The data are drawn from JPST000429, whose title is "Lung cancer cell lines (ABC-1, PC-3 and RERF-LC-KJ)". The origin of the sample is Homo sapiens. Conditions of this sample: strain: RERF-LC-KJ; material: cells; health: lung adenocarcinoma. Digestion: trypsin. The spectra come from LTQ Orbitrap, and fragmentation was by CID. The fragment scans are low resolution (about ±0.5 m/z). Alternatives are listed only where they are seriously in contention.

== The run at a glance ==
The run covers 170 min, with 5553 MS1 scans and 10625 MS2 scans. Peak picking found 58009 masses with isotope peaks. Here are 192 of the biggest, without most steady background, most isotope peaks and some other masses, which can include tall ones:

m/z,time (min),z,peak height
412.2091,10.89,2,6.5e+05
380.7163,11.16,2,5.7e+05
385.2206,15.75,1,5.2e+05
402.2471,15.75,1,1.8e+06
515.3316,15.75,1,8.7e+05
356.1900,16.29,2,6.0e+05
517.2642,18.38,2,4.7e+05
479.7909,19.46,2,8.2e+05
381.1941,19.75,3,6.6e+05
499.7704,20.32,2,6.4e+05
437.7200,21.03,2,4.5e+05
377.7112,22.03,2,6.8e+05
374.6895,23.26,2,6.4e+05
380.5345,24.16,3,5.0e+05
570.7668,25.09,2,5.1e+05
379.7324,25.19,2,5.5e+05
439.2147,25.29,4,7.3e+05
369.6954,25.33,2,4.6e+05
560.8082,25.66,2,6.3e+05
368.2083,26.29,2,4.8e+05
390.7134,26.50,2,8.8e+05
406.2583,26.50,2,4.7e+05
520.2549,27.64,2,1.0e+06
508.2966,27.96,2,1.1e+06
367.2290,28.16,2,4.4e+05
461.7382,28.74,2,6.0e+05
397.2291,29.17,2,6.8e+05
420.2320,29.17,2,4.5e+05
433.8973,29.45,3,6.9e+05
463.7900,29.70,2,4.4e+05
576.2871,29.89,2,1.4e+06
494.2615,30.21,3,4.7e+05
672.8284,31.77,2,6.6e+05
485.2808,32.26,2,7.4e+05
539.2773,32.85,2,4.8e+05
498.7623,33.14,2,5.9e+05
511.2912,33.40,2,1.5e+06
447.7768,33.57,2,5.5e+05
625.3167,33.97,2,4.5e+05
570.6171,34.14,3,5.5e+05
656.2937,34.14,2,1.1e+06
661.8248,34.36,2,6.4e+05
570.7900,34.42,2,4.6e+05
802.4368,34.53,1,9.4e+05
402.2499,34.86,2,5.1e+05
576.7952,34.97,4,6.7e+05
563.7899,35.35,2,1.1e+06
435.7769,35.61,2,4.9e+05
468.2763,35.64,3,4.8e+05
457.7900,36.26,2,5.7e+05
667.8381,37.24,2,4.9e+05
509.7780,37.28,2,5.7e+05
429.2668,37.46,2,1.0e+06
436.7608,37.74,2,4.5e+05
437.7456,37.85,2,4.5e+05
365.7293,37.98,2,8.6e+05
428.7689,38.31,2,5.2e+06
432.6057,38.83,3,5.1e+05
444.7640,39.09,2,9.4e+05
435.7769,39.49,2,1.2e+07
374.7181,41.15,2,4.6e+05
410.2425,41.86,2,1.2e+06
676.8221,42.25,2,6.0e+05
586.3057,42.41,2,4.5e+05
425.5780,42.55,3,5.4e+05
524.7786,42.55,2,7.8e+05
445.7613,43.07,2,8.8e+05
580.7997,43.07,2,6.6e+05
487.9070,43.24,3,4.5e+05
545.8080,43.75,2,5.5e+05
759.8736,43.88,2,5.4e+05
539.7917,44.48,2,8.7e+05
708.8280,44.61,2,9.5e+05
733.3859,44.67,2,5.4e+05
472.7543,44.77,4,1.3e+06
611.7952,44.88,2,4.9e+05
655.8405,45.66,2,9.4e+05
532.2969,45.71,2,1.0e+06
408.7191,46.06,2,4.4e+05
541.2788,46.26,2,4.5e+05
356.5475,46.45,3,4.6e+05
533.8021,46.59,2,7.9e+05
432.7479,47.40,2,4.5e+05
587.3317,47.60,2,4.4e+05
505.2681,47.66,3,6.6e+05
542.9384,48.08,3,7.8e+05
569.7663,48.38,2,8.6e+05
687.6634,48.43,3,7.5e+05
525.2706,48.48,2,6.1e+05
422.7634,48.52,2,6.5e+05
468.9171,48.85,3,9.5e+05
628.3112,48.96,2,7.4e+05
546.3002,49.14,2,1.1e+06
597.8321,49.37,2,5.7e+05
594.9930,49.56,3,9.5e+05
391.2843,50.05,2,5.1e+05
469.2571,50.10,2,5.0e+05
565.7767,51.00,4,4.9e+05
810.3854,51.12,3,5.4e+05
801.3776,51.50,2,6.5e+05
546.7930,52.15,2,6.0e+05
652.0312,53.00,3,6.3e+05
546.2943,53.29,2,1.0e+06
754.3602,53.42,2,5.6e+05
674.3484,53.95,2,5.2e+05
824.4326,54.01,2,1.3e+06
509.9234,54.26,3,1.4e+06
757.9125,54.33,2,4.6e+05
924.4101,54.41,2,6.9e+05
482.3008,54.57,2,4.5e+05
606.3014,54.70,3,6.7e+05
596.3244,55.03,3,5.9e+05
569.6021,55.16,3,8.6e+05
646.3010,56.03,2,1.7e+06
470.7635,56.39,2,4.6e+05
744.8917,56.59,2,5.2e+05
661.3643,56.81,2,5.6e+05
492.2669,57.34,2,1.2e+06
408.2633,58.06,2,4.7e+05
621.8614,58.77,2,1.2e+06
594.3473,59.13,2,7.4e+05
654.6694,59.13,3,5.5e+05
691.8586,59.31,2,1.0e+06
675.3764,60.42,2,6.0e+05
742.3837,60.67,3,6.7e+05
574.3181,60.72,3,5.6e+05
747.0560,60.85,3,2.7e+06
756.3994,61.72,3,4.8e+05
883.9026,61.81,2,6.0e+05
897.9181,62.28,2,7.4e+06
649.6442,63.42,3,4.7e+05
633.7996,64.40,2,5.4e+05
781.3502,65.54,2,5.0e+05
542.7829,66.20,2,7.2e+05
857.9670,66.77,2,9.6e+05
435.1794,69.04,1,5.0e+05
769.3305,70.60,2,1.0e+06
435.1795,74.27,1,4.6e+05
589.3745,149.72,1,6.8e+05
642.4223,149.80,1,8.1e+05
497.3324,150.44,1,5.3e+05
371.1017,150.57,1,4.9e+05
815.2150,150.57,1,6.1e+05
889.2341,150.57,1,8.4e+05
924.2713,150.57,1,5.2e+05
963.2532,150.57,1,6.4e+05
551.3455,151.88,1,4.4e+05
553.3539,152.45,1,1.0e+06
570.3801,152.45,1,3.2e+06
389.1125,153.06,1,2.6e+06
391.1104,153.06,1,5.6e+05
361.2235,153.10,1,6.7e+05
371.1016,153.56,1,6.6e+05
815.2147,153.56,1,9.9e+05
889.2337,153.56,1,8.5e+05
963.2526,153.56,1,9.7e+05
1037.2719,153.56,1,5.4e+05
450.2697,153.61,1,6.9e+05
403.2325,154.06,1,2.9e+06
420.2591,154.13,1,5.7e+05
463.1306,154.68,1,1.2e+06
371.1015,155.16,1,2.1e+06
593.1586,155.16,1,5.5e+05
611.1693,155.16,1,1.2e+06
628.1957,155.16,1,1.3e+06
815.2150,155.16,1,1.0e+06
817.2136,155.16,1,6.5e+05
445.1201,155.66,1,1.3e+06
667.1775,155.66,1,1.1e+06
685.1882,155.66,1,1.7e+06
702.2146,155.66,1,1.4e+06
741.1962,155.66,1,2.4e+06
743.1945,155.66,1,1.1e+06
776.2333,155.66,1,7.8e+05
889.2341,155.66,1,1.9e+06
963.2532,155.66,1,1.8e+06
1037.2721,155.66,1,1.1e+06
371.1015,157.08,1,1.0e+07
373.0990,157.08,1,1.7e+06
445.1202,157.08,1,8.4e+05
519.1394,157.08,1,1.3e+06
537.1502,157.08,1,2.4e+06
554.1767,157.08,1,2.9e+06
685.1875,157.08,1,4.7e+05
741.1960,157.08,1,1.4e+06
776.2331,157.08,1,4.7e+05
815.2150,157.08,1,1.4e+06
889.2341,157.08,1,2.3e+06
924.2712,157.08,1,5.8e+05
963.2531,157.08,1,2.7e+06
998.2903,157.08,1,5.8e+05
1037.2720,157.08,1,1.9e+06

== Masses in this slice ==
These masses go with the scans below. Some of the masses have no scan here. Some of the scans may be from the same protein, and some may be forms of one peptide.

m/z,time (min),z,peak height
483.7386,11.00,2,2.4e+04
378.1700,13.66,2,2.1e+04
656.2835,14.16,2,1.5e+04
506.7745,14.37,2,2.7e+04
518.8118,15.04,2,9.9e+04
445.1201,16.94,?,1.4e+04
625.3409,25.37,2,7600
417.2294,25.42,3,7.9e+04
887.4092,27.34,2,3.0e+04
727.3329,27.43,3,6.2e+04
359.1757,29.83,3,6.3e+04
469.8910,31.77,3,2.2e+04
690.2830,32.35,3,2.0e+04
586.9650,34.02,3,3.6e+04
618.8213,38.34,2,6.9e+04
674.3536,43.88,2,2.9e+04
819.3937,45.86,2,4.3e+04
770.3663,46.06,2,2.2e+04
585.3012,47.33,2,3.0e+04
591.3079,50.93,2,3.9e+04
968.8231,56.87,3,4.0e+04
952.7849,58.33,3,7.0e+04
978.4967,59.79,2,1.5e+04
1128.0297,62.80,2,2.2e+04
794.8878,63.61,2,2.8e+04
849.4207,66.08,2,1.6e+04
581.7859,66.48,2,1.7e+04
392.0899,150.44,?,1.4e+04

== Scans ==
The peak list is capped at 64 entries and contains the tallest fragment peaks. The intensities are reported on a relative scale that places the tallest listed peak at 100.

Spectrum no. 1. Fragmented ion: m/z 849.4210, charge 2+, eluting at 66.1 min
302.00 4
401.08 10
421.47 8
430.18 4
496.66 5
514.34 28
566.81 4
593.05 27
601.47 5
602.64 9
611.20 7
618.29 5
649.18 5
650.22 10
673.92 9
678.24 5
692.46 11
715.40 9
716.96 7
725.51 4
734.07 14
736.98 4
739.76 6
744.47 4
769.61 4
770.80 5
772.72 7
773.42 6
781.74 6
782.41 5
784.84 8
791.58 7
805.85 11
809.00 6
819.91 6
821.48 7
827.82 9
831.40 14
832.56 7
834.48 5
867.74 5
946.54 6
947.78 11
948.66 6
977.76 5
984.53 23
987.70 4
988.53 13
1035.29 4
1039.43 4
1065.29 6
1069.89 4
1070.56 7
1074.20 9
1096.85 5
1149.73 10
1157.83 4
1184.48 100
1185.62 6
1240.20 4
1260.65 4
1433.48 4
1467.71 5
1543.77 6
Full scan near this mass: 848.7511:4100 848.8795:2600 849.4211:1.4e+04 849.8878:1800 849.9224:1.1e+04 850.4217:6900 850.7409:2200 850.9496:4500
Fragment assignments: 1184.48 y10, 302.00 b2 +DW, 401.08 b3 +V, 514.34 b4 +I, 611.20 b5 +P, 821.48 b7 +PI, 1070.56 y9-NH3, 593.05 y10++ or b5-H2O, 1185.62 y10 iso1
Candidate peptides:
- DWVIPPISC[+71.0371]PENEK [very likely]
Protein: Cadherin-1 (CDH1, P12830)

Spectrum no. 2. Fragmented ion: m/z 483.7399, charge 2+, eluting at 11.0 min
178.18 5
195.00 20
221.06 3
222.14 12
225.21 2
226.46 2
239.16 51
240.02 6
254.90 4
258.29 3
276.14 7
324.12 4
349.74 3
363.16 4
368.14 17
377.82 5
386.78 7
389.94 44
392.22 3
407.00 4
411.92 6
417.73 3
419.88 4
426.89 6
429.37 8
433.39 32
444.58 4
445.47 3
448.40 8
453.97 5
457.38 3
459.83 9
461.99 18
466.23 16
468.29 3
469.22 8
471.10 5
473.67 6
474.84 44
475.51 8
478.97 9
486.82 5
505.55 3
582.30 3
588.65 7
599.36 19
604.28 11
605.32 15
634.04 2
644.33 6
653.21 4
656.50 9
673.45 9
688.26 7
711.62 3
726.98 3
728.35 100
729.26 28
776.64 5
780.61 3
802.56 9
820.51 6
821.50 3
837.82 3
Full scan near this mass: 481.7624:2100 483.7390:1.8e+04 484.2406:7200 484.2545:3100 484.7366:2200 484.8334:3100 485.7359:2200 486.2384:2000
Fragment assignments: 276.14 y2 +EK, 363.16 y3 +S, 599.36 y5 +HV, 728.35 y6 +E, 433.39 y7++ +H, 239.16 b2 +TH, 368.14 b3 +E, 604.28 b5 +HV, 582.30 y5-NH3, 221.06 b2-H2O, 474.84 prec-H2O++, 729.26 y6 iso1
Candidate peptides:
- THEHVSEK [near certain]
Protein: Isoform 5 of Calpastatin (CAST, P20810-5)

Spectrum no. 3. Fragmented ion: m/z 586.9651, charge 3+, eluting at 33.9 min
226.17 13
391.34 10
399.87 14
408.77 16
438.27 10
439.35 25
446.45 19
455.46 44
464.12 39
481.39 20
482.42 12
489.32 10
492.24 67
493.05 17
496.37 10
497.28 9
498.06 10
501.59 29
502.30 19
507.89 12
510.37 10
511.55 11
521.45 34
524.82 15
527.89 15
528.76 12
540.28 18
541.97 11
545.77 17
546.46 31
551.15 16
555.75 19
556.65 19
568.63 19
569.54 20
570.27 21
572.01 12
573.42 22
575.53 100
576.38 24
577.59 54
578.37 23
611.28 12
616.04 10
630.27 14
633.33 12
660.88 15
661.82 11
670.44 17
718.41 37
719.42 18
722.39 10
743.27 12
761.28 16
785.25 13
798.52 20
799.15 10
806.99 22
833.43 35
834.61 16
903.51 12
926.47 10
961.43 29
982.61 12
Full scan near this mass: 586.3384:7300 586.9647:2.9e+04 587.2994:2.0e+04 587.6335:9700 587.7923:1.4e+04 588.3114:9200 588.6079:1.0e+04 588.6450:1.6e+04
Fragment assignments: 502.30 y4, 718.41 y6 +SE, 833.43 y7 +D, 961.43 y8 +Q, 481.39 y8++, 545.77 y9++ +Q, 660.88 y11++ +GC[+71.0371], 226.17 b2 +KP, 439.35 b4 +NV, 496.37 b5 +G, 670.44 b6 +C[+71.0371], 399.87 b7++ +Q, 926.47 b8 +Q, 464.12 b8++, 521.45 b9++ +D, 806.99 b14++ or y14-H2O++, 719.42 y6 iso1, 834.61 y7 iso1
Candidate peptides:
- KPNVGC[+71.0371]QQDSEELLK [very likely]
Protein: Ubiquitin-like modifier-activating enzyme 6 (UBA6, A0AVT1)

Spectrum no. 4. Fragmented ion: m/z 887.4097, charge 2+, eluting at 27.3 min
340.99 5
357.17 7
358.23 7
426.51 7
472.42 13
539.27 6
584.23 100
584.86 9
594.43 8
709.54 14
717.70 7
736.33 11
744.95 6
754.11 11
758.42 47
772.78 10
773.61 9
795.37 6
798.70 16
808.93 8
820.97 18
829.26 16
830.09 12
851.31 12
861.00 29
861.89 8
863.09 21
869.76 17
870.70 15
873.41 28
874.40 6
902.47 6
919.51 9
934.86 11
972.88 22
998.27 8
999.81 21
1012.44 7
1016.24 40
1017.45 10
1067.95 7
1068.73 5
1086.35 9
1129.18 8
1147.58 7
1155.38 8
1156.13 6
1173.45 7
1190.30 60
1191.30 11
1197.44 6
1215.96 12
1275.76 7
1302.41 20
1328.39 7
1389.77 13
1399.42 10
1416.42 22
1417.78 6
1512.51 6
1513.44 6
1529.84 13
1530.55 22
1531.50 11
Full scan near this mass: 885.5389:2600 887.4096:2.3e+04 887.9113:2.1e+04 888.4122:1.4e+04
Fragment assignments: 584.23 y5, 758.42 y6 +C[+71.0371], 873.41 y7 +D, 1086.35 y9 +NV, 1302.41 y11 +SE, 1389.77 y12 +S, 795.37 y14++ +AE, 472.42 b5, 1016.24 b10, 1190.30 b11 +C[+71.0371], 1416.42 b13 +PE, 1530.55 b14 +N, 1197.44 y10-H2O, 1173.45 b11-NH3, 1399.42 b13-NH3, 1512.51 b14-H2O, 357.17 a4, 874.40 y7 iso1, 1191.30 b11 iso1, 1513.44 b14-H2O iso1, 1531.50 b14 iso1
Candidate peptides:
- IAAESSENVDC[+71.0371]PENPK [very likely]
Protein: Leucine-rich repeat flightless-interacting protein 1 (LRRFIP1, Q32MZ4)

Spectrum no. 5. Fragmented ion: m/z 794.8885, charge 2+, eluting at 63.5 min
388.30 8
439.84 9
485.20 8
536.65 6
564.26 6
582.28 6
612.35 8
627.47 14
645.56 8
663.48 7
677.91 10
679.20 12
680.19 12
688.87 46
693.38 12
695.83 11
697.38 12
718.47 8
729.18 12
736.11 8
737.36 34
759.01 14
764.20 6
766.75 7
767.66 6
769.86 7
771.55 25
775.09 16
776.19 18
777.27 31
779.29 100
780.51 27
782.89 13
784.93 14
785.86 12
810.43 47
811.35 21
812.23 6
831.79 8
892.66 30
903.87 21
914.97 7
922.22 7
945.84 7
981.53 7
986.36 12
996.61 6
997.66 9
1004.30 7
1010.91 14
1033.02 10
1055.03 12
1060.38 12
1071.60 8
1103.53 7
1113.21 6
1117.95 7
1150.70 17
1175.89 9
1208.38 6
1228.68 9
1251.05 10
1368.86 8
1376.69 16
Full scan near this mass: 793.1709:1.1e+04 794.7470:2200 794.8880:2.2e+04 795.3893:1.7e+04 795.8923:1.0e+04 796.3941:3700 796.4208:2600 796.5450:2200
Fragment assignments: 779.29 y6, 892.66 y7 +I, 1150.70 y9 +EE, 1376.69 y11 +PE, 688.87 y11++, 737.36 y12++ +P, 697.38 b6, 810.43 b7 +I, 1228.68 b10 +PFC[+71.0371], 679.20 b6-H2O, 811.35 b7 iso1
Candidate peptides:
- DPPEEEIPFC[+71.0371]TLK [very likely]
Protein: Ubiquitin-like modifier-activating enzyme 6 (UBA6, A0AVT1)

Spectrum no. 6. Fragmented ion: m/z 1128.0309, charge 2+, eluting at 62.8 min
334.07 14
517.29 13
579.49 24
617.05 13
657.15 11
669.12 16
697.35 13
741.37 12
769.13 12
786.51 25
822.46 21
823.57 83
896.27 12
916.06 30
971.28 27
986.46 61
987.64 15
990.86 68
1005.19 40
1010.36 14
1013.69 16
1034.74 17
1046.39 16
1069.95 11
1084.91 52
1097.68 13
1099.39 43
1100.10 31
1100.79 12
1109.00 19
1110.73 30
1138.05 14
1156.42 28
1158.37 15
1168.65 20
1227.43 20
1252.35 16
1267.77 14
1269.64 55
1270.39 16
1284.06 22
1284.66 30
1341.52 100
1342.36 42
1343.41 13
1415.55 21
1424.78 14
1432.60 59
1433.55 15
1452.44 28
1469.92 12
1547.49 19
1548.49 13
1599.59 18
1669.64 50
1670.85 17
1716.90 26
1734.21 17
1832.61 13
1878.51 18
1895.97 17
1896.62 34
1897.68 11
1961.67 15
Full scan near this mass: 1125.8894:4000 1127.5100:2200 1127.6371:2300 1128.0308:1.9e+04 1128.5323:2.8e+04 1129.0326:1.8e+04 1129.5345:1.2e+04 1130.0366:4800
Fragment assignments: 579.49 y5, 823.57 y7 +DE, 986.46 y8 +Y, 1099.39 y9 +I, 1227.43 y10 +Q, 1284.66 y11 +G, 1341.52 y12 +G, 1469.92 y13 +Q, 1669.64 y15 +AE, 1832.61 y16 +Y, 990.86 y17++ +F, 657.15 b5, 786.51 b6 +E, 971.28 b8 +QG, 1156.42 b10 +GQ, 1269.64 b11 +I, 1432.60 b12 +Y, 1547.49 b13 +D, 1896.62 b16 +EGY, 896.27 b7-H2O, 1010.36 b9-H2O, 1415.55 b12-NH3, 987.64 y8 iso1, 1342.36 y12 iso1, 1433.55 b12 iso1, 1548.49 b13 iso1, 1897.68 b16 iso1
Candidate peptides:
- TC[+71.0371]FYAEQGGQIYDEGYLVK [very likely]
Protein: Alanine--tRNA ligase, cytoplasmic (AARS1, P49588)

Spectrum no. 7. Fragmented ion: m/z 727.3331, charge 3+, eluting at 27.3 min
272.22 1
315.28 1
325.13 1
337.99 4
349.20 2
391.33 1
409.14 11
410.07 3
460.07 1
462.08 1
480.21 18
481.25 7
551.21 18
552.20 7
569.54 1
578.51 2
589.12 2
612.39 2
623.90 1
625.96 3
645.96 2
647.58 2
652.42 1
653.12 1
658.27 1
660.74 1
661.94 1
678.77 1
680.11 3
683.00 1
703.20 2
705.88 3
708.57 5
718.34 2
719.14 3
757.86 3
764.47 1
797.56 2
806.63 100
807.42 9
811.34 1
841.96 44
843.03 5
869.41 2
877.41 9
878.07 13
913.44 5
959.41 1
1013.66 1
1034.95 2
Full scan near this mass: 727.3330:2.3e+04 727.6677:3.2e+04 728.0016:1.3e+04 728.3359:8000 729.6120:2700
Fragment assignments: 757.86 y15++, 806.63 y16++ +P, 841.96 y17++ +A, 877.41 y18++ +A, 797.56 y16-H2O++, 337.99 b3-H2O, 409.14 b4-H2O, 551.21 b6-H2O, 480.21 b5-H2O or y8++, 410.07 b4-H2O iso1, 552.20 b6-H2O iso1
Candidate peptides:
- EPEAAAPAPGTGGDSVC[+71.0371]GETHR [toss-up]
Protein: Golgin subfamily A member 2 (GOLGA2, Q08379), if the peptide is right

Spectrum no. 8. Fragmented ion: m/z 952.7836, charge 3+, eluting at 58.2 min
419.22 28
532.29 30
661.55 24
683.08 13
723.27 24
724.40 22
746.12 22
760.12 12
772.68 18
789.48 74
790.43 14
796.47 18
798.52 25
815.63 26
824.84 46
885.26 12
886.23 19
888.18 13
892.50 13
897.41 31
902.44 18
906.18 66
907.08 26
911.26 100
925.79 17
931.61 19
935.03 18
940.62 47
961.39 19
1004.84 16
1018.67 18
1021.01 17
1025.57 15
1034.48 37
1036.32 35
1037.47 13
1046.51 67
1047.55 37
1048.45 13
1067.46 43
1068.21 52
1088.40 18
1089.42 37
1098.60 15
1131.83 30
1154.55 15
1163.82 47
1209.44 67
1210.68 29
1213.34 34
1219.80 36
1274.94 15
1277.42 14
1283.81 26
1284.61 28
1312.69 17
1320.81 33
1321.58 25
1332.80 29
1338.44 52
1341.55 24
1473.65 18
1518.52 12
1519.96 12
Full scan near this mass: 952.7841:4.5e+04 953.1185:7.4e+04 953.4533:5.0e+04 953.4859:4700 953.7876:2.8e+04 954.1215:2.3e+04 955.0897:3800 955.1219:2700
Fragment assignments: 419.22 y3 +EDR, 532.29 y4 +L, 789.48 y6 +QE, 902.44 y7 +I, 1046.51 y9 +SG, 1209.44 y10 +Y, 1338.44 y11 +E, 798.52 y14++ +SGL, 911.26 y16++ +PQ, 961.39 y17++ +T, 1067.46 y19++ +PD, 1131.83 y20++ +K, 1213.34 y21++ +Y, 1277.42 y22++ +E, 723.27 b6, 1036.32 b9 +PDT, 1518.52 b14, 760.12 b14++, 824.84 b15++ +E, 906.18 b16++ +Y, 1034.48 b19++ +SGI, 1098.60 b20++ +Q, 1219.80 b22++ +EL, 1341.55 b24++ +ED, 940.62 b17-H2O++, 1025.57 b19-H2O++, 1332.80 b24-H2O++, 790.43 y6 iso1, 1037.47 b9 iso1, 1047.55 y9 iso1
Candidate peptides:
- SQSEYKPDTPQSGLEYSGIQELEDR [near certain]
Protein: Serine/threonine-protein kinase N2 (PKN2, Q16513)

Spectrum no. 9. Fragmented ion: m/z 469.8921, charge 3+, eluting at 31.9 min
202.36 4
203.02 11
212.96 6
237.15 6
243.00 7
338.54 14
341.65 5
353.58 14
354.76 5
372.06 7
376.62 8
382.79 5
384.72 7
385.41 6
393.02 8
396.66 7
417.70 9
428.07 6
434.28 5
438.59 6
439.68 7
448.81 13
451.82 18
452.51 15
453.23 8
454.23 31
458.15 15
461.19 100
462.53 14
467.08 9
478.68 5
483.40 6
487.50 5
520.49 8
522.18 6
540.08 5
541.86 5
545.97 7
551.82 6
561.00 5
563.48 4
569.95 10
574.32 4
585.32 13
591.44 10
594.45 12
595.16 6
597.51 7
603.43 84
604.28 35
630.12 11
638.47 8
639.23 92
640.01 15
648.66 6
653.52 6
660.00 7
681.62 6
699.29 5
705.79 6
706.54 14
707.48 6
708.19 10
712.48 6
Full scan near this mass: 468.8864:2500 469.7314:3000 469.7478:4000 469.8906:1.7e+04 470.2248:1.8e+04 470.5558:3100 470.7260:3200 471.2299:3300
Fragment assignments: 417.70 y7++, 603.43 y10++ +EEL, 639.23 y11++ +A, 203.02 b2 +MA, 461.19 b4 +EE, 574.32 b5 +L
Candidate peptides:
- MAEELKPMDTDK [very likely]
Protein: Protein O-GlcNAcase (OGA, O60502)

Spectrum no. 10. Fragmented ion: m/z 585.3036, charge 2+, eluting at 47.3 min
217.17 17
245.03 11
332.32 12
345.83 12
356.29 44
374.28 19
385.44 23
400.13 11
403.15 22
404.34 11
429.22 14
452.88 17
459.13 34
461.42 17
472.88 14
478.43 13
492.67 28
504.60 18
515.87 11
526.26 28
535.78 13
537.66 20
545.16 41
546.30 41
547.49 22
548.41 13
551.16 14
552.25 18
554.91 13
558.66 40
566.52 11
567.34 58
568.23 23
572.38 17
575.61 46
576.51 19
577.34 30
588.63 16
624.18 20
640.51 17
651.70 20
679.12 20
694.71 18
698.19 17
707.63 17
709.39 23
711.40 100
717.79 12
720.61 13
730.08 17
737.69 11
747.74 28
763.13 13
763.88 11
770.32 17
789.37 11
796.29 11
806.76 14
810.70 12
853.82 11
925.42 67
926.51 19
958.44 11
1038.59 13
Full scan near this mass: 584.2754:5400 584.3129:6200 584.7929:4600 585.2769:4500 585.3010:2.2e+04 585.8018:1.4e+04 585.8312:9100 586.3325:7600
Fragment assignments: 374.28 y3 +NIK, 461.42 y4 +S, 711.40 y6 +SY, 925.42 y8 +DV, 1038.59 y9 +I, 245.03 b2 +MI, 459.13 b4 +DV, 709.39 b6 +SY, 796.29 b7 +S, 217.17 a2, 356.29 y3-H2O or y6++, 926.51 y8 iso1
Candidate peptides:
- MIDVSYSNIK [near certain]
Protein: Protein transport protein Sec24D (SEC24D, O94855)

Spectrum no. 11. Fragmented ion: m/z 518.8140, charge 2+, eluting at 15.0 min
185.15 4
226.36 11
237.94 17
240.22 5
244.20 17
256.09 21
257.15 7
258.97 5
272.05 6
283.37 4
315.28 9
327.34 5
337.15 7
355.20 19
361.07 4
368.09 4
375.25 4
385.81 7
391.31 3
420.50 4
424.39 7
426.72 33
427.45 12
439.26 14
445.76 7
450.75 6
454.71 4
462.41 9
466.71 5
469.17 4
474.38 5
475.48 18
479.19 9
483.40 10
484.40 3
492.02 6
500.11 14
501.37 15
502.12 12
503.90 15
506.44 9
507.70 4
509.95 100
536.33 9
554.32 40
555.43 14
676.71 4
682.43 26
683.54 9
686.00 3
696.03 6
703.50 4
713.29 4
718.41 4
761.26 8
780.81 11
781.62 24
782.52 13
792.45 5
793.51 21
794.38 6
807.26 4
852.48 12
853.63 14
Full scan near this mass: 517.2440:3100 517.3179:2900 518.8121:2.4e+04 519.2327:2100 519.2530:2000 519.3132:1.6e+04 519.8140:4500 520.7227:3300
Fragment assignments: 244.20 y2 +PK, 315.28 y3 +A, 554.32 y6 +PAA, 682.43 y7 +K, 781.62 y8 +V, 391.31 y8++, 852.48 y9 +A, 426.72 y9++, 475.48 y10++ +P, 185.15 b2 +SP, 256.09 b3 +A, 355.20 b4 +V, 483.40 b5 +K, 793.51 b9, 439.26 y5-H2O, 536.33 y6-H2O, 337.15 b4-H2O, 509.95 prec-H2O++, 484.40 b5 iso1, 555.43 y6 iso1, 683.54 y7 iso1, 782.52 y8 iso1, 794.38 b9 iso1
Candidate peptides:
- SPAVKPAAAPK [near certain]
Protein: Nucleolar and coiled-body phosphoprotein 1 (NOLC1, Q14978)

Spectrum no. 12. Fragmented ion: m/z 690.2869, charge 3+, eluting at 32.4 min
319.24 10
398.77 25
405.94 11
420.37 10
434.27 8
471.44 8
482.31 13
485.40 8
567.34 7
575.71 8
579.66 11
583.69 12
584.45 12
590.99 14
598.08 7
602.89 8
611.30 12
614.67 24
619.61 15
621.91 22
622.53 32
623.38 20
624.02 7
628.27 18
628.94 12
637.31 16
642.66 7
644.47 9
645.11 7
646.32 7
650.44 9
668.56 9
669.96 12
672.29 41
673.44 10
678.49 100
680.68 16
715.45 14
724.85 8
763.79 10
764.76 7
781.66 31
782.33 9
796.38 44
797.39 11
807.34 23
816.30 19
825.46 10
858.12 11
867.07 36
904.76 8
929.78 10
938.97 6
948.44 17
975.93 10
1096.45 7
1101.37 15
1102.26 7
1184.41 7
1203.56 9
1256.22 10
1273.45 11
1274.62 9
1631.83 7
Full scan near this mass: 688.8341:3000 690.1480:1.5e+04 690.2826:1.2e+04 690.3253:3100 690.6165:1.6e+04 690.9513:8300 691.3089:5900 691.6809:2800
Fragment assignments: 319.24 y3 +GSR, 420.37 y4 +T, 622.53 y6 +DS, 796.38 y7 +C[+71.0371], 398.77 y7++, 434.27 y8++ +A, 646.32 b5, 1101.37 b8 +YEY, 1273.45 b10 +TA, 637.31 b10++, 781.66 b12++ +C[+71.0371]D, 825.46 b13++ +S, 904.76 b15++ +TG, 1184.41 b9-H2O, 715.45 b11-H2O++, 816.30 b13-H2O++, 938.97 b16-H2O++, 628.27 b5-H2O or b10-H2O++, 867.07 b14-H2O++ or y8, 797.39 y7 iso1, 1102.26 b8 iso1, 1274.62 b10 iso1
Candidate peptides:
- ESEYHYEYTAC[+71.0371]DSTGSR [very likely]
Protein: Endosome/lysosome-associated apoptosis and autophagy regulator 1 (ELAPOR1, Q6UXG2)

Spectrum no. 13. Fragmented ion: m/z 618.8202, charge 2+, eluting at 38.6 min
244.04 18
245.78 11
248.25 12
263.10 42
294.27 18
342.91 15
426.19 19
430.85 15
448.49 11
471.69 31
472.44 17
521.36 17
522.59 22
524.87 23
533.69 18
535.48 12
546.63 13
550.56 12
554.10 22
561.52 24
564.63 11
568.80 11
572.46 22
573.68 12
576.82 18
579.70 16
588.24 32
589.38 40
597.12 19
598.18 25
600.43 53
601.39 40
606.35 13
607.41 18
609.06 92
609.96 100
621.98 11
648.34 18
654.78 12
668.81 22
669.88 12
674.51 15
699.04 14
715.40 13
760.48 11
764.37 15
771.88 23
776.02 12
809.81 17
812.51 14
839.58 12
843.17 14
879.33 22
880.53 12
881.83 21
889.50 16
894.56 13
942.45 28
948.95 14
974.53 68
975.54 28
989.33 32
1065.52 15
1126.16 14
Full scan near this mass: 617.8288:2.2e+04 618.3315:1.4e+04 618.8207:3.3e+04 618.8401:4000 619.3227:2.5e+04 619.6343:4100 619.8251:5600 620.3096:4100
Fragment assignments: 648.34 y5, 894.56 y7 +VM[+15.9949], 589.38 b5, 609.96 prec-H2O++
Candidate peptides:
- ADRVM[+15.9949]SVC[+71.0371]LR [toss-up]
Protein: Epithelial discoidin domain-containing receptor 1 (DDR1, Q08345), if the peptide is right

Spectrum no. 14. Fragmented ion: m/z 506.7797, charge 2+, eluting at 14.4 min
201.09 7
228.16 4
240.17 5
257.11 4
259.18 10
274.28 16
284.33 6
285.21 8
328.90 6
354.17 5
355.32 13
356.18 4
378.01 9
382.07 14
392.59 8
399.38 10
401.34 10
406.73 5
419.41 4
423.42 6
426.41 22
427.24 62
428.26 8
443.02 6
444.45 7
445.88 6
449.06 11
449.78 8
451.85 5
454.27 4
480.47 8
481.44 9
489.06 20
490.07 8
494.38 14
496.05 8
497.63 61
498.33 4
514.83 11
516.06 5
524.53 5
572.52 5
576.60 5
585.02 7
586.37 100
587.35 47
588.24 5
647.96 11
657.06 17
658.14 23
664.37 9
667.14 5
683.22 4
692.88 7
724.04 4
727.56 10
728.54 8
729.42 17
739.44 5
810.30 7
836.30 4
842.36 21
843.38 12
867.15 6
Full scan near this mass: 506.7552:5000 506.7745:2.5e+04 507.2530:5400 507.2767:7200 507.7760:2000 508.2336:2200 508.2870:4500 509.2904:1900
Fragment assignments: 274.28 y3 +PAS, 489.06 y5 +SK, 586.37 y6 +P, 842.36 y10, 228.16 b3 +VAG, 285.21 b4 +G, 427.24 b6 +AA, 739.44 b9 +PSK, 836.30 b10 +P, 497.63 prec-H2O++, 428.26 b6 iso1, 490.07 y5 iso1, 587.35 y6 iso1, 843.38 y10 iso1
Candidate peptides:
- VAGGAAPSKPAS [near certain]
Protein: Nucleolar and coiled-body phosphoprotein 1 (NOLC1, Q14978)

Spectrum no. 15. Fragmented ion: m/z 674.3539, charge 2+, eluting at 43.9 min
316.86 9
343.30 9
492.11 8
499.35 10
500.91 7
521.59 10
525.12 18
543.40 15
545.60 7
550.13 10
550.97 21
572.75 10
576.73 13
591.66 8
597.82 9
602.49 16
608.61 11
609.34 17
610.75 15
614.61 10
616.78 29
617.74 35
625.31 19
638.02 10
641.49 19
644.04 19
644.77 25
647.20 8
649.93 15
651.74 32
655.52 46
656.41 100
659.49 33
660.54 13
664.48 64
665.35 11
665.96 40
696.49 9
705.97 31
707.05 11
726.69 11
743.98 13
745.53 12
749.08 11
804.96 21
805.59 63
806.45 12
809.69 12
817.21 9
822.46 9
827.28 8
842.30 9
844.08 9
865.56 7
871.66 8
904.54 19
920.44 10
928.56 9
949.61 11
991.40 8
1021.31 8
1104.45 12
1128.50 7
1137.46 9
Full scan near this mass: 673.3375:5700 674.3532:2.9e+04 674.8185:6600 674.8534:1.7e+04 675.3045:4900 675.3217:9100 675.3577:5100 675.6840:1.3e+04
Fragment assignments: 805.59 y7, 904.54 y8 +V, 617.74 y11++ +DNT, 343.30 b3 +LDN, 543.40 b5 +TV, 827.28 b8 +VGQ, 928.56 b9 +T, 625.31 b6-NH3, 806.45 y7 iso1
Candidate peptides:
- LDNTVVGQTSWK [near certain]
Protein: Serine/threonine-protein kinase N2 (PKN2, Q16513) (or a close relative)

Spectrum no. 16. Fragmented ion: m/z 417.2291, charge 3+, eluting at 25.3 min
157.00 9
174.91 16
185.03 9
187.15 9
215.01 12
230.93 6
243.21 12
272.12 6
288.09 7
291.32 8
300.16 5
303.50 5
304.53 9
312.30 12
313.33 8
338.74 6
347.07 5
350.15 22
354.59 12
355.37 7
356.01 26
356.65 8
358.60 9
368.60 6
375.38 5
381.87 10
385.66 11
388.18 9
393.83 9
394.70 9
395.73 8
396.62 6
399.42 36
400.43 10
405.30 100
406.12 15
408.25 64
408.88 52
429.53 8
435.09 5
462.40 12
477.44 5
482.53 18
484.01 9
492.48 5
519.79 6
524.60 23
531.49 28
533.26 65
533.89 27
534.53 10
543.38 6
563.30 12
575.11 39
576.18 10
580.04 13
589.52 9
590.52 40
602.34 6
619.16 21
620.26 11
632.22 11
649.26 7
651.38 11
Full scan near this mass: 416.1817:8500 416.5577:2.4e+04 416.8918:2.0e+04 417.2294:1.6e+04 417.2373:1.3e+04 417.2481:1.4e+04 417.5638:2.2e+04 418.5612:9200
Fragment assignments: 462.40 y4, 533.26 y5 +A, 524.60 y10++, 575.11 y11++ +T
Candidate peptides:
- TTVTQSVADSLK [near certain]
Protein: UMP-CMP kinase 2, mitochondrial (CMPK2, Q5EBM0)

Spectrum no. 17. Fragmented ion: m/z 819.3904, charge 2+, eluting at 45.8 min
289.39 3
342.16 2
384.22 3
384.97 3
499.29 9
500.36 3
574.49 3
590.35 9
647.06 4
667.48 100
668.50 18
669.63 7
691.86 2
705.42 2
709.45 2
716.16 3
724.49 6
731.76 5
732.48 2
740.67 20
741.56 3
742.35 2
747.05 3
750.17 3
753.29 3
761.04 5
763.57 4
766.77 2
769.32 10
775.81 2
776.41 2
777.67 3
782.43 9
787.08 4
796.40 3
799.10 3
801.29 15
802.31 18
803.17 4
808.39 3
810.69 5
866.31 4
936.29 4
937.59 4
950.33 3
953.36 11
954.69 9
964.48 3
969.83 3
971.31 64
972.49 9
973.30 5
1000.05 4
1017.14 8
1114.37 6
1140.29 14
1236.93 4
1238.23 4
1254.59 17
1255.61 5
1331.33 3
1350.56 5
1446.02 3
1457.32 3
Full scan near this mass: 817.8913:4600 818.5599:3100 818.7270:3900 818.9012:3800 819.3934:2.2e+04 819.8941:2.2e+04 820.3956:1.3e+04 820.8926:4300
Fragment assignments: 667.48 y6, 782.43 y7 +D, 1254.59 y11, 691.86 y12++ +Q, 740.67 y13++ +P, 769.32 y14++ +G, 499.29 b5, 971.31 b9, 953.36 b9-H2O, 500.36 b5 iso1, 668.50 y6 iso1, 972.49 b9 iso1, 1255.61 y11 iso1
Candidate peptides:
- TGPQN[Deamidated]GWNDPPALNR [very likely]
Protein: Protein transport protein Sec31A (SEC31A, O94979)

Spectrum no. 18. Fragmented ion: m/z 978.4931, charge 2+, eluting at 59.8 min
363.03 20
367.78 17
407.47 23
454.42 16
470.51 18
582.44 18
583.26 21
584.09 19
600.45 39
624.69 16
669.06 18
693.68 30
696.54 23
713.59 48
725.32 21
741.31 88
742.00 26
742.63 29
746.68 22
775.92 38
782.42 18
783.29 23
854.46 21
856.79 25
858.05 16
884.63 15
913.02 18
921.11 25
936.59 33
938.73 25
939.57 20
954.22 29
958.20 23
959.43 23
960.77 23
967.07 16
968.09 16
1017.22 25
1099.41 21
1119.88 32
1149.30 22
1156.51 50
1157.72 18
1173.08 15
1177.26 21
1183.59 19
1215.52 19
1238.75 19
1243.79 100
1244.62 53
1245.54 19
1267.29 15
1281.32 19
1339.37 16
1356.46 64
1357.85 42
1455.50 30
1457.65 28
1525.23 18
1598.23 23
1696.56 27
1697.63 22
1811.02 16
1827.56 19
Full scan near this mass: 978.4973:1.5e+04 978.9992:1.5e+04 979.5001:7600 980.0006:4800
Fragment assignments: 741.31 y7, 1099.41 y10 +NED, 1156.51 y11 +G, 1243.79 y12 +S, 1356.46 y13 +I, 1455.50 y14 +V, 600.45 b5, 713.59 b6 +I, 1215.52 b11, 1696.56 b16, 583.26 b5-NH3, 782.42 b7-H2O, 783.29 b7-NH3, 954.22 b9-NH3, 1244.62 y12 iso1, 1697.63 b16 iso1
Candidate peptides:
- WGQEVISGNEDPEGVVLK [very likely]
Protein: Epithelial discoidin domain-containing receptor 1 (DDR1, Q08345)

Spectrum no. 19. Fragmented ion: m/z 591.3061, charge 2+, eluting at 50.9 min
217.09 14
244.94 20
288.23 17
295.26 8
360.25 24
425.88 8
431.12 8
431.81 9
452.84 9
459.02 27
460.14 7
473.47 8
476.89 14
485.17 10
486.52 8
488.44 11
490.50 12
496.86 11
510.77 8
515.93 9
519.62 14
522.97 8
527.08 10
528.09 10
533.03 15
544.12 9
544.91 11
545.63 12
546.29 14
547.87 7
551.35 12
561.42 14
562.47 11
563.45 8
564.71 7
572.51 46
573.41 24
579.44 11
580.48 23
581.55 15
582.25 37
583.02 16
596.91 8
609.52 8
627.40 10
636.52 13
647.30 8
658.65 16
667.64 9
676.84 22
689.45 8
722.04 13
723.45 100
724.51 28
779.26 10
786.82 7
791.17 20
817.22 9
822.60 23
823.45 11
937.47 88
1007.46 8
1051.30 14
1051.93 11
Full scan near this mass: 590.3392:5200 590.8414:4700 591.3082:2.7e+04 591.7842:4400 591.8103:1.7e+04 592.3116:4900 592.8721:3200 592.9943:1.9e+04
Fragment assignments: 288.23 y2 +IR, 473.47 y4 +NA, 636.52 y5 +Y, 723.45 y6 +S, 822.60 y7 +V, 937.47 y8 +D, 360.25 b3 +MID, 546.29 b5 +VS, 1007.46 b9, 217.09 a2, 582.25 prec-H2O++, 724.51 y6 iso1
Candidate peptides:
- MIDVSYNAIR [near certain]
Protein: Protein transport protein Sec24C (SEC24C, P53992)

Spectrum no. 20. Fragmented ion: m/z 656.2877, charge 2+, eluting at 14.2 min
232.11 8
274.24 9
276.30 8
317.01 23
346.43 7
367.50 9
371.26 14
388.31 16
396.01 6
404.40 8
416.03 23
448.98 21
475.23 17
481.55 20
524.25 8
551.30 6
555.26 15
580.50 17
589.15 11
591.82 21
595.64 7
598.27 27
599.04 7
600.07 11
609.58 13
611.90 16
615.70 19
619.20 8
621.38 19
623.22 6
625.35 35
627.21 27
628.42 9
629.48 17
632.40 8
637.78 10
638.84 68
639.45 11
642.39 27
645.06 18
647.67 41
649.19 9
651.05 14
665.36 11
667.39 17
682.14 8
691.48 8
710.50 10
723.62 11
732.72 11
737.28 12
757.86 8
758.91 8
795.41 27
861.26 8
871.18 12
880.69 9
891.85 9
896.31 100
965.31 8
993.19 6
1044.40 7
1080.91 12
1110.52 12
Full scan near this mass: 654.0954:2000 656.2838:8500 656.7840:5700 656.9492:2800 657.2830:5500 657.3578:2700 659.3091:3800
Fragment assignments: 232.11 y2 +GR, 667.39 y6, 795.41 y7 +Q, 896.31 y8 +T, 1110.52 y10 +DV, 317.01 b3 +SND, 416.03 b4 +V, 645.06 b6 +TQ, 993.19 b9 +SC[+71.0371]S, 649.19 y6-H2O, 627.21 b6-H2O, 965.31 a9, 647.67 prec-H2O++
Candidate peptides:
- SNDVTQSC[+71.0371]SSGR [very likely]
Protein: Endosome/lysosome-associated apoptosis and autophagy regulator 1 (ELAPOR1, Q6UXG2)

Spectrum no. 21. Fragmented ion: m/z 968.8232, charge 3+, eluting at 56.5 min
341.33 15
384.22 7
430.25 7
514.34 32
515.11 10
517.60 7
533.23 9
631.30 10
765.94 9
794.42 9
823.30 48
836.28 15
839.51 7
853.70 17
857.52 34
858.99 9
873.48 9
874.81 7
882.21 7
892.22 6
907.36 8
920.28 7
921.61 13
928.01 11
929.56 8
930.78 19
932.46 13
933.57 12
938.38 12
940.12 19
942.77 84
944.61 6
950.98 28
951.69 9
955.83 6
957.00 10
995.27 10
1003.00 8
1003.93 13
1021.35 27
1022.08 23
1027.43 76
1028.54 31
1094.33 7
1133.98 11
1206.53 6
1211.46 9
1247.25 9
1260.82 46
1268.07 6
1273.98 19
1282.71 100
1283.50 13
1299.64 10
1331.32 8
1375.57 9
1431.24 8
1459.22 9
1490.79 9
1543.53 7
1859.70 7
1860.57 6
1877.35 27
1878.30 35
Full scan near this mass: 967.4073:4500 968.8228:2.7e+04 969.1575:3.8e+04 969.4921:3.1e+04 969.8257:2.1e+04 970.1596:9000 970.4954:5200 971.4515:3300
Fragment assignments: 341.33 y3 +PPK, 873.48 y8, 930.78 y9 +G, 1027.43 y10 +P, 514.34 y10++, 1299.64 y13 +GSQ, 823.30 y16++ +PTF, 942.77 y19++ +PAA, 1211.46 y24++, 1268.07 y25++ +N, 1375.57 y27++ +QS, 1021.35 b10, 1260.82 b13 +PAA, 1282.71 b26++, 1331.32 b27++ +P, 794.42 b16-H2O++, 1273.98 b26-H2O++, 1028.54 y10 iso1
Candidate peptides:
- GPQSNYGGPYPAAPTFGSQPGPPQPLPPK [very likely]
Protein: Protein transport protein Sec24C (SEC24C, P53992)

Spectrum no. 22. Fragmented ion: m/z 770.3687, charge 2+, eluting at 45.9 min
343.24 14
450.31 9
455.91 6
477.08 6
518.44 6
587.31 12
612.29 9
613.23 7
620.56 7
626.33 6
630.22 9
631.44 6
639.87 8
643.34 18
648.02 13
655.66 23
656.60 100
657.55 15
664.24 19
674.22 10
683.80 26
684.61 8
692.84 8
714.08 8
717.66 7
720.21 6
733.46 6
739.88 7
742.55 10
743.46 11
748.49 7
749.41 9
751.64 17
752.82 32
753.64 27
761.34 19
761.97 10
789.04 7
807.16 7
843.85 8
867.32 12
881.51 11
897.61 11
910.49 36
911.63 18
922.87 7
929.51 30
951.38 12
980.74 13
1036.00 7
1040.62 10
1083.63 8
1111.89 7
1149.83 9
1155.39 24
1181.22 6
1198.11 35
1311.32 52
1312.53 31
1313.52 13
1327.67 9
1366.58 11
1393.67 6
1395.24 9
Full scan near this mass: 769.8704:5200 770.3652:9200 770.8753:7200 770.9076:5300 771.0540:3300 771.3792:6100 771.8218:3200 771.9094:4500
Fragment assignments: 643.34 y5, 742.55 y6 +V, 910.49 y8 +PA, 455.91 y8++, 343.24 b3 +C[+71.0371]PA, 630.22 b6 +GTE, 897.61 b9 +PAV, 1393.67 b13, 626.33 y5-NH3, 612.29 b6-H2O, 1083.63 b11-H2O, 761.34 prec-H2O++, 911.63 y8 iso1
Candidate peptides:
- C[+71.0371]PAGTEPAVGFEYK [very likely]
Protein: Endosome/lysosome-associated apoptosis and autophagy regulator 1 (ELAPOR1, Q6UXG2)

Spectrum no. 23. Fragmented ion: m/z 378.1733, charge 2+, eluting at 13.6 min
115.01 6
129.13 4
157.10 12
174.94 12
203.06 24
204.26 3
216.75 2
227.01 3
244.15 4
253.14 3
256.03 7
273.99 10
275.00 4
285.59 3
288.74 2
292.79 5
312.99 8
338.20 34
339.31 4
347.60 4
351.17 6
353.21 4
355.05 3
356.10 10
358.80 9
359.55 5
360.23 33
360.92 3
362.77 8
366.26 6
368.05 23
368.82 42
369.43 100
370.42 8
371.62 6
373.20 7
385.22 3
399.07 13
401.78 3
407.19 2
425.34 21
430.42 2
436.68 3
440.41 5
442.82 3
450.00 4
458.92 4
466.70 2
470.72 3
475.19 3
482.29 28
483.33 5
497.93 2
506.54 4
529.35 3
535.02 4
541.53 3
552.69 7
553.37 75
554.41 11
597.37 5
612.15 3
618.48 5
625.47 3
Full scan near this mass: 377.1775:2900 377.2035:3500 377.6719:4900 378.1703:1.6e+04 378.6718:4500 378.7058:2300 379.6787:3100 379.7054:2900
Fragment assignments: 338.20 y2 +YR, 425.34 y3 +S, 482.29 y4 +G, 553.37 y5 +A, 203.06 b2 +SD, 273.99 b3 +A, 157.10 y1-H2O, 256.03 b3-H2O, 174.94 y1 or a2, 369.43 prec-H2O++, 483.33 y4 iso1, 554.41 y5 iso1
Candidate peptides:
- SDAGSYR [very likely]
Protein: RelA-associated inhibitor (PPP1R13L, Q8WUF5) (or a close relative)

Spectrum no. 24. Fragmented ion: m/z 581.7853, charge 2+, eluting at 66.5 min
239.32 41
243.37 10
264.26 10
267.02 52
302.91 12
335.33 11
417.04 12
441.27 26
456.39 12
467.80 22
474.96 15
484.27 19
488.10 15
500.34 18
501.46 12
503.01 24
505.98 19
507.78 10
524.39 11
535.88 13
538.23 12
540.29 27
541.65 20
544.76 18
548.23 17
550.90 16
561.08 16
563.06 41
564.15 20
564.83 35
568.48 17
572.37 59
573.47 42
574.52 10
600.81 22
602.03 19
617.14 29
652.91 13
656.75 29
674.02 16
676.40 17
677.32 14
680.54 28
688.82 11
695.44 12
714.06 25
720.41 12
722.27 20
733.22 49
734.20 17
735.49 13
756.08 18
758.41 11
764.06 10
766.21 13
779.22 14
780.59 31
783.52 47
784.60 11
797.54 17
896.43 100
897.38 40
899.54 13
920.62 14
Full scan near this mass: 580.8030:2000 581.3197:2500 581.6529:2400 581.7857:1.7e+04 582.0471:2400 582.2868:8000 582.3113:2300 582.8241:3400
Fragment assignments: no assignments
Candidate peptides: unassigned

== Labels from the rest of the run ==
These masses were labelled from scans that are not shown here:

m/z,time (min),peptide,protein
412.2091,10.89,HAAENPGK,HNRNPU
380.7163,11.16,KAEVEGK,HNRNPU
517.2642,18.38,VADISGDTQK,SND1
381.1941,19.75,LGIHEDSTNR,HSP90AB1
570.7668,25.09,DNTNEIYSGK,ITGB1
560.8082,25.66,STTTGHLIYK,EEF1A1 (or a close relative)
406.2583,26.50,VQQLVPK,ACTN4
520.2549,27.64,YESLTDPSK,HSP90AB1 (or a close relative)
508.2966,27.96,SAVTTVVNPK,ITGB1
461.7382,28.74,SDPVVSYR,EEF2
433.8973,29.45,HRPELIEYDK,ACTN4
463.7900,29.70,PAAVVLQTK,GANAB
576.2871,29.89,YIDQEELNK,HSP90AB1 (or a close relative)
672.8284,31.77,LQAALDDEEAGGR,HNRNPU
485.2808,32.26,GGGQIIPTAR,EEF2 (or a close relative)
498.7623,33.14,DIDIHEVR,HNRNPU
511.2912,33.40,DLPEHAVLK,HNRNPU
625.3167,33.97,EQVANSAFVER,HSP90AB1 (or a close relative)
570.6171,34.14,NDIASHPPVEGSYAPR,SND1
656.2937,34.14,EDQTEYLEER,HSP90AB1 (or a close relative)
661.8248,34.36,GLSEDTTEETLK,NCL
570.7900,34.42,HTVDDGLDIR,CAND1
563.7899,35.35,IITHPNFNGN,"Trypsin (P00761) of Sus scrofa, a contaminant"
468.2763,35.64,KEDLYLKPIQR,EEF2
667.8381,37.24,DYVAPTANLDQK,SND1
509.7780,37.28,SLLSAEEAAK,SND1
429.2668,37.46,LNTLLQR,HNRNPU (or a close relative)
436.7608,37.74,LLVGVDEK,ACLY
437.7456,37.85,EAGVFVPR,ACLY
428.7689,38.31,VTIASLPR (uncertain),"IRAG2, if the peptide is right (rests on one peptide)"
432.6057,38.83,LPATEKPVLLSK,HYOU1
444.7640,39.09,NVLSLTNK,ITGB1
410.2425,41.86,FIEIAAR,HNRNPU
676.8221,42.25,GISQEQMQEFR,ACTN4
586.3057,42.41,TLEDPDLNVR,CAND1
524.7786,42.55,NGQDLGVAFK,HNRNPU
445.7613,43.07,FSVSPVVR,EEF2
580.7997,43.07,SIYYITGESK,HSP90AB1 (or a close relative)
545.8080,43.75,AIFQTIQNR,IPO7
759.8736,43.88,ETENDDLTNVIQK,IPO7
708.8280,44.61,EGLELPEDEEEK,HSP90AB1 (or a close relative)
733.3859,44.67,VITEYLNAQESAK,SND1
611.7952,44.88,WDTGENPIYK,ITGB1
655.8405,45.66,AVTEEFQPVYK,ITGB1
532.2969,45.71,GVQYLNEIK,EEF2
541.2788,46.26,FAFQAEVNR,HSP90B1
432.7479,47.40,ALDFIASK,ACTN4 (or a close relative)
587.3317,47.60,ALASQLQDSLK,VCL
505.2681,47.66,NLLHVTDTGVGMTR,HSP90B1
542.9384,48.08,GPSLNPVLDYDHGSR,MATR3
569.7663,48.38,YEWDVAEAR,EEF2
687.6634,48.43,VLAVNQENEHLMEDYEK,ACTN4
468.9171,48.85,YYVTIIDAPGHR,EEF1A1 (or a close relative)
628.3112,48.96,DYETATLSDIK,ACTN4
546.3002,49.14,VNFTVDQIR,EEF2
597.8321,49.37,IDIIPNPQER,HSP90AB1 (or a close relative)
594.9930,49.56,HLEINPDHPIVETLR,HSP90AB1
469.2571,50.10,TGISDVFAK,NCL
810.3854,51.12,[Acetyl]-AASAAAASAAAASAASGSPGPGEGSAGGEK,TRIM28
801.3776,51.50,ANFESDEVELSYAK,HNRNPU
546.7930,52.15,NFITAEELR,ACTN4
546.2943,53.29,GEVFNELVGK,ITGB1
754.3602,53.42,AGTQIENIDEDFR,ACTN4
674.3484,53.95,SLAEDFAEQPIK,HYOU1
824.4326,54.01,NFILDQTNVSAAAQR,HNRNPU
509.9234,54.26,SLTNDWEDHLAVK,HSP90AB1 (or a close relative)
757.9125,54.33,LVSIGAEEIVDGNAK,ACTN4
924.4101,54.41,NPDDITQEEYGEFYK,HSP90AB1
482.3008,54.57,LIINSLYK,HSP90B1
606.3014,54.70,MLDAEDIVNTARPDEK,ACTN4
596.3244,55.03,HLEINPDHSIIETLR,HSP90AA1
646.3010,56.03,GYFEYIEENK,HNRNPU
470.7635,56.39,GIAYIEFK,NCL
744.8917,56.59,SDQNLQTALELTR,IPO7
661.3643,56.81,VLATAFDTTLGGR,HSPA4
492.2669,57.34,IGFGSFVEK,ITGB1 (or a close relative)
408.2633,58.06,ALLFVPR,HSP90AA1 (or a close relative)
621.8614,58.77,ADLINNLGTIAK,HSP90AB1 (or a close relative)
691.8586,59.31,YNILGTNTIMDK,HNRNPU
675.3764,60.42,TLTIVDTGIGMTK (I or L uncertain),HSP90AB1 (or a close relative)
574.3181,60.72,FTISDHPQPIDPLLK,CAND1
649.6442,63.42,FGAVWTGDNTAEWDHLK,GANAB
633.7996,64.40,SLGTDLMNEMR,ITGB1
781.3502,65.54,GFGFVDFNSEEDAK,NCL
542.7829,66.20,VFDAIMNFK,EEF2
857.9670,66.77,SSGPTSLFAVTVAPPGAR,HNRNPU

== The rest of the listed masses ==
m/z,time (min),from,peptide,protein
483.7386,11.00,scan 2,THEHVSEK,CAST
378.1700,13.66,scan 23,SDAGSYR,PPP1R13L (or a close relative)
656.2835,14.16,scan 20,SNDVTQSC[+71.0371]SSGR,ELAPOR1
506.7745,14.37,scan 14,VAGGAAPSKPAS,NOLC1
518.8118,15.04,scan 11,SPAVKPAAAPK,NOLC1
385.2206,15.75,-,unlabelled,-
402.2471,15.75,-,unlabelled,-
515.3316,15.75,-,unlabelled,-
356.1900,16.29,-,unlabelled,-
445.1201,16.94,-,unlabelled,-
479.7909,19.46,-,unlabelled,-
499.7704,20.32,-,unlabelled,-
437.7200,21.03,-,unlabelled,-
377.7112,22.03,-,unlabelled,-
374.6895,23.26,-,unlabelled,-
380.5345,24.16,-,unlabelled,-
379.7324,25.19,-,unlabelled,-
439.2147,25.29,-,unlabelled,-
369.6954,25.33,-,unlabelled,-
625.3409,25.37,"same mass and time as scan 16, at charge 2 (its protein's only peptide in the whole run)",TTVTQSVADSLK,CMPK2 (rests on one peptide)
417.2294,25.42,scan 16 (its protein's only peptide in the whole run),TTVTQSVADSLK,CMPK2 (rests on one peptide)
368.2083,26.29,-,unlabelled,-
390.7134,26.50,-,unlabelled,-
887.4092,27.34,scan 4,IAAESSENVDC[+71.0371]PENPK,LRRFIP1
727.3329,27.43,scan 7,EPEAAAPAPGTGGDSVC[+71.0371]GETHR (uncertain),"GOLGA2, if the peptide is right"
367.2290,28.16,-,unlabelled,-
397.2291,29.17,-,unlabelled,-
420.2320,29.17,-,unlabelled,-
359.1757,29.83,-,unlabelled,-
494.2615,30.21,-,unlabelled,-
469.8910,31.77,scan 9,MAEELKPMDTDK,OGA
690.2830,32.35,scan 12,ESEYHYEYTAC[+71.0371]DSTGSR,ELAPOR1
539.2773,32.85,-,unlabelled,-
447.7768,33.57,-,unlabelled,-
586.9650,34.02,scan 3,KPNVGC[+71.0371]QQDSEELLK,UBA6
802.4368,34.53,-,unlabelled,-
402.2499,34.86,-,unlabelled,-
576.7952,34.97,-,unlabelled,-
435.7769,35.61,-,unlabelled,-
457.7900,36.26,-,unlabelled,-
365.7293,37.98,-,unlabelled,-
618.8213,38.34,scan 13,ADRVM[+15.9949]SVC[+71.0371]LR (only a guess),"DDR1, if the peptide is right"
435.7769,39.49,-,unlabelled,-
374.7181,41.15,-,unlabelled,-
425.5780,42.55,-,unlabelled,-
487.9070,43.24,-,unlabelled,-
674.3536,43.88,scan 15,LDNTVVGQTSWK,PKN2 (or a close relative)
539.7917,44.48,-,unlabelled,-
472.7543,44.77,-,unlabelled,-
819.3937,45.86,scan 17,TGPQN[Deamidated]GWNDPPALNR,SEC31A
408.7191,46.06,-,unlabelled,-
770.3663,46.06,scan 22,C[+71.0371]PAGTEPAVGFEYK,ELAPOR1
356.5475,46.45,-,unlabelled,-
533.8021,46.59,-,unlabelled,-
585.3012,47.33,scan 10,MIDVSYSNIK,SEC24D
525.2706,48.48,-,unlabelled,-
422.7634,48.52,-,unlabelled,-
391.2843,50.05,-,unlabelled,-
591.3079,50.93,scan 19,MIDVSYNAIR,SEC24C
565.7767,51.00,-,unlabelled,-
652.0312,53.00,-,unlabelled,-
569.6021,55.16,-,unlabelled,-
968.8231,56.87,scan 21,GPQSNYGGPYPAAPTFGSQPGPPQPLPPK,SEC24C
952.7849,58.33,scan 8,SQSEYKPDTPQSGLEYSGIQELEDR,PKN2
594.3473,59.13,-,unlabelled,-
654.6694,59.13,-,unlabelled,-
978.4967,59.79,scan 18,WGQEVISGNEDPEGVVLK,DDR1
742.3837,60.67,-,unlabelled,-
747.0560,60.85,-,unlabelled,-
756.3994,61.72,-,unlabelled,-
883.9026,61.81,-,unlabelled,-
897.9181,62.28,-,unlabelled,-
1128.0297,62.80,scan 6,TC[+71.0371]FYAEQGGQIYDEGYLVK,AARS1
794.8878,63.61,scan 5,DPPEEEIPFC[+71.0371]TLK,UBA6
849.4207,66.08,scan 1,DWVIPPISC[+71.0371]PENEK,CDH1
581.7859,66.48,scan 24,unlabelled,-
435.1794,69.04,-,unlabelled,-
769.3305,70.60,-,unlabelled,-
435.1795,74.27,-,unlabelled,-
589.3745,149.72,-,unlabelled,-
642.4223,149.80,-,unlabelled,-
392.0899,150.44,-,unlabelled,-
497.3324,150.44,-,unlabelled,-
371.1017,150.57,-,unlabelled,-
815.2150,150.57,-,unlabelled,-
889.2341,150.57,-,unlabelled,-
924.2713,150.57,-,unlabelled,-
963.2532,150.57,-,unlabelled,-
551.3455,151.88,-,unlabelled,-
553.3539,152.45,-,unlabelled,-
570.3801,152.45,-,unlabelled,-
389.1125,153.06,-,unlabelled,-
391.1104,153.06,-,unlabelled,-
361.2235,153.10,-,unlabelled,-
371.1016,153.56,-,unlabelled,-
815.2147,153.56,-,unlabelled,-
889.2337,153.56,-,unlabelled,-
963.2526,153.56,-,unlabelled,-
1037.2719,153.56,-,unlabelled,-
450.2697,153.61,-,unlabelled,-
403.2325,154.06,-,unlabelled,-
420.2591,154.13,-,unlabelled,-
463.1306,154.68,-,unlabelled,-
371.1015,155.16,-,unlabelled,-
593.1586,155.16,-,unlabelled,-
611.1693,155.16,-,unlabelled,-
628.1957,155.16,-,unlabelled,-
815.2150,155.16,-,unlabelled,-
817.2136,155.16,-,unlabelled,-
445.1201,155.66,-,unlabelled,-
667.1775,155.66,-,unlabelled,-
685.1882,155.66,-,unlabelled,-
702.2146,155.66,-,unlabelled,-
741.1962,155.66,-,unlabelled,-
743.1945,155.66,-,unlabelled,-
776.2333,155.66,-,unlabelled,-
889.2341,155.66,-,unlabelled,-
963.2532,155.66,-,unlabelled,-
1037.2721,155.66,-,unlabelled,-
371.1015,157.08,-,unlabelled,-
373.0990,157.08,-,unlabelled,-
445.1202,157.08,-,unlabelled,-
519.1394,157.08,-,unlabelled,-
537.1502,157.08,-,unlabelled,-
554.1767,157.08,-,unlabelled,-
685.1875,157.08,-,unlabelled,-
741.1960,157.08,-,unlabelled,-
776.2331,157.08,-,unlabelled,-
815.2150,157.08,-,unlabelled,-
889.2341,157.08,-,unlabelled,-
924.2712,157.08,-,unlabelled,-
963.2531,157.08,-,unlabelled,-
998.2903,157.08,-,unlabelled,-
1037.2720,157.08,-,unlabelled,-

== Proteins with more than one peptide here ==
- Scans 3 and 5: 2 peptides of Ubiquitin-like modifier-activating enzyme 6 (UBA6, A0AVT1). These scans cover residues 342-356 and 616-628 of its 1052 residues.
- Scans 8 and 15: 2 peptides of Serine/threonine-protein kinase N2 (PKN2, Q16513). These scans cover residues 399-410 and 620-644 of its 984 residues. 1 of the peptides could also come from a close relative.
- Scans 11 and 14: 2 peptides of Nucleolar and coiled-body phosphoprotein 1 (NOLC1, Q14978). These scans cover residues 397-407 and 497-508 of its 699 residues.
- Scans 12, 20 and 22: 3 peptides of Endosome/lysosome-associated apoptosis and autophagy regulator 1 (ELAPOR1, Q6UXG2). These scans cover residues 51-67, 411-424 and 801-812 of its 1013 residues.
- Scans 19 and 21: 2 peptides of Protein transport protein Sec24C (SEC24C, P53992). These scans cover residues 291-319 and 507-516 of its 1094 residues.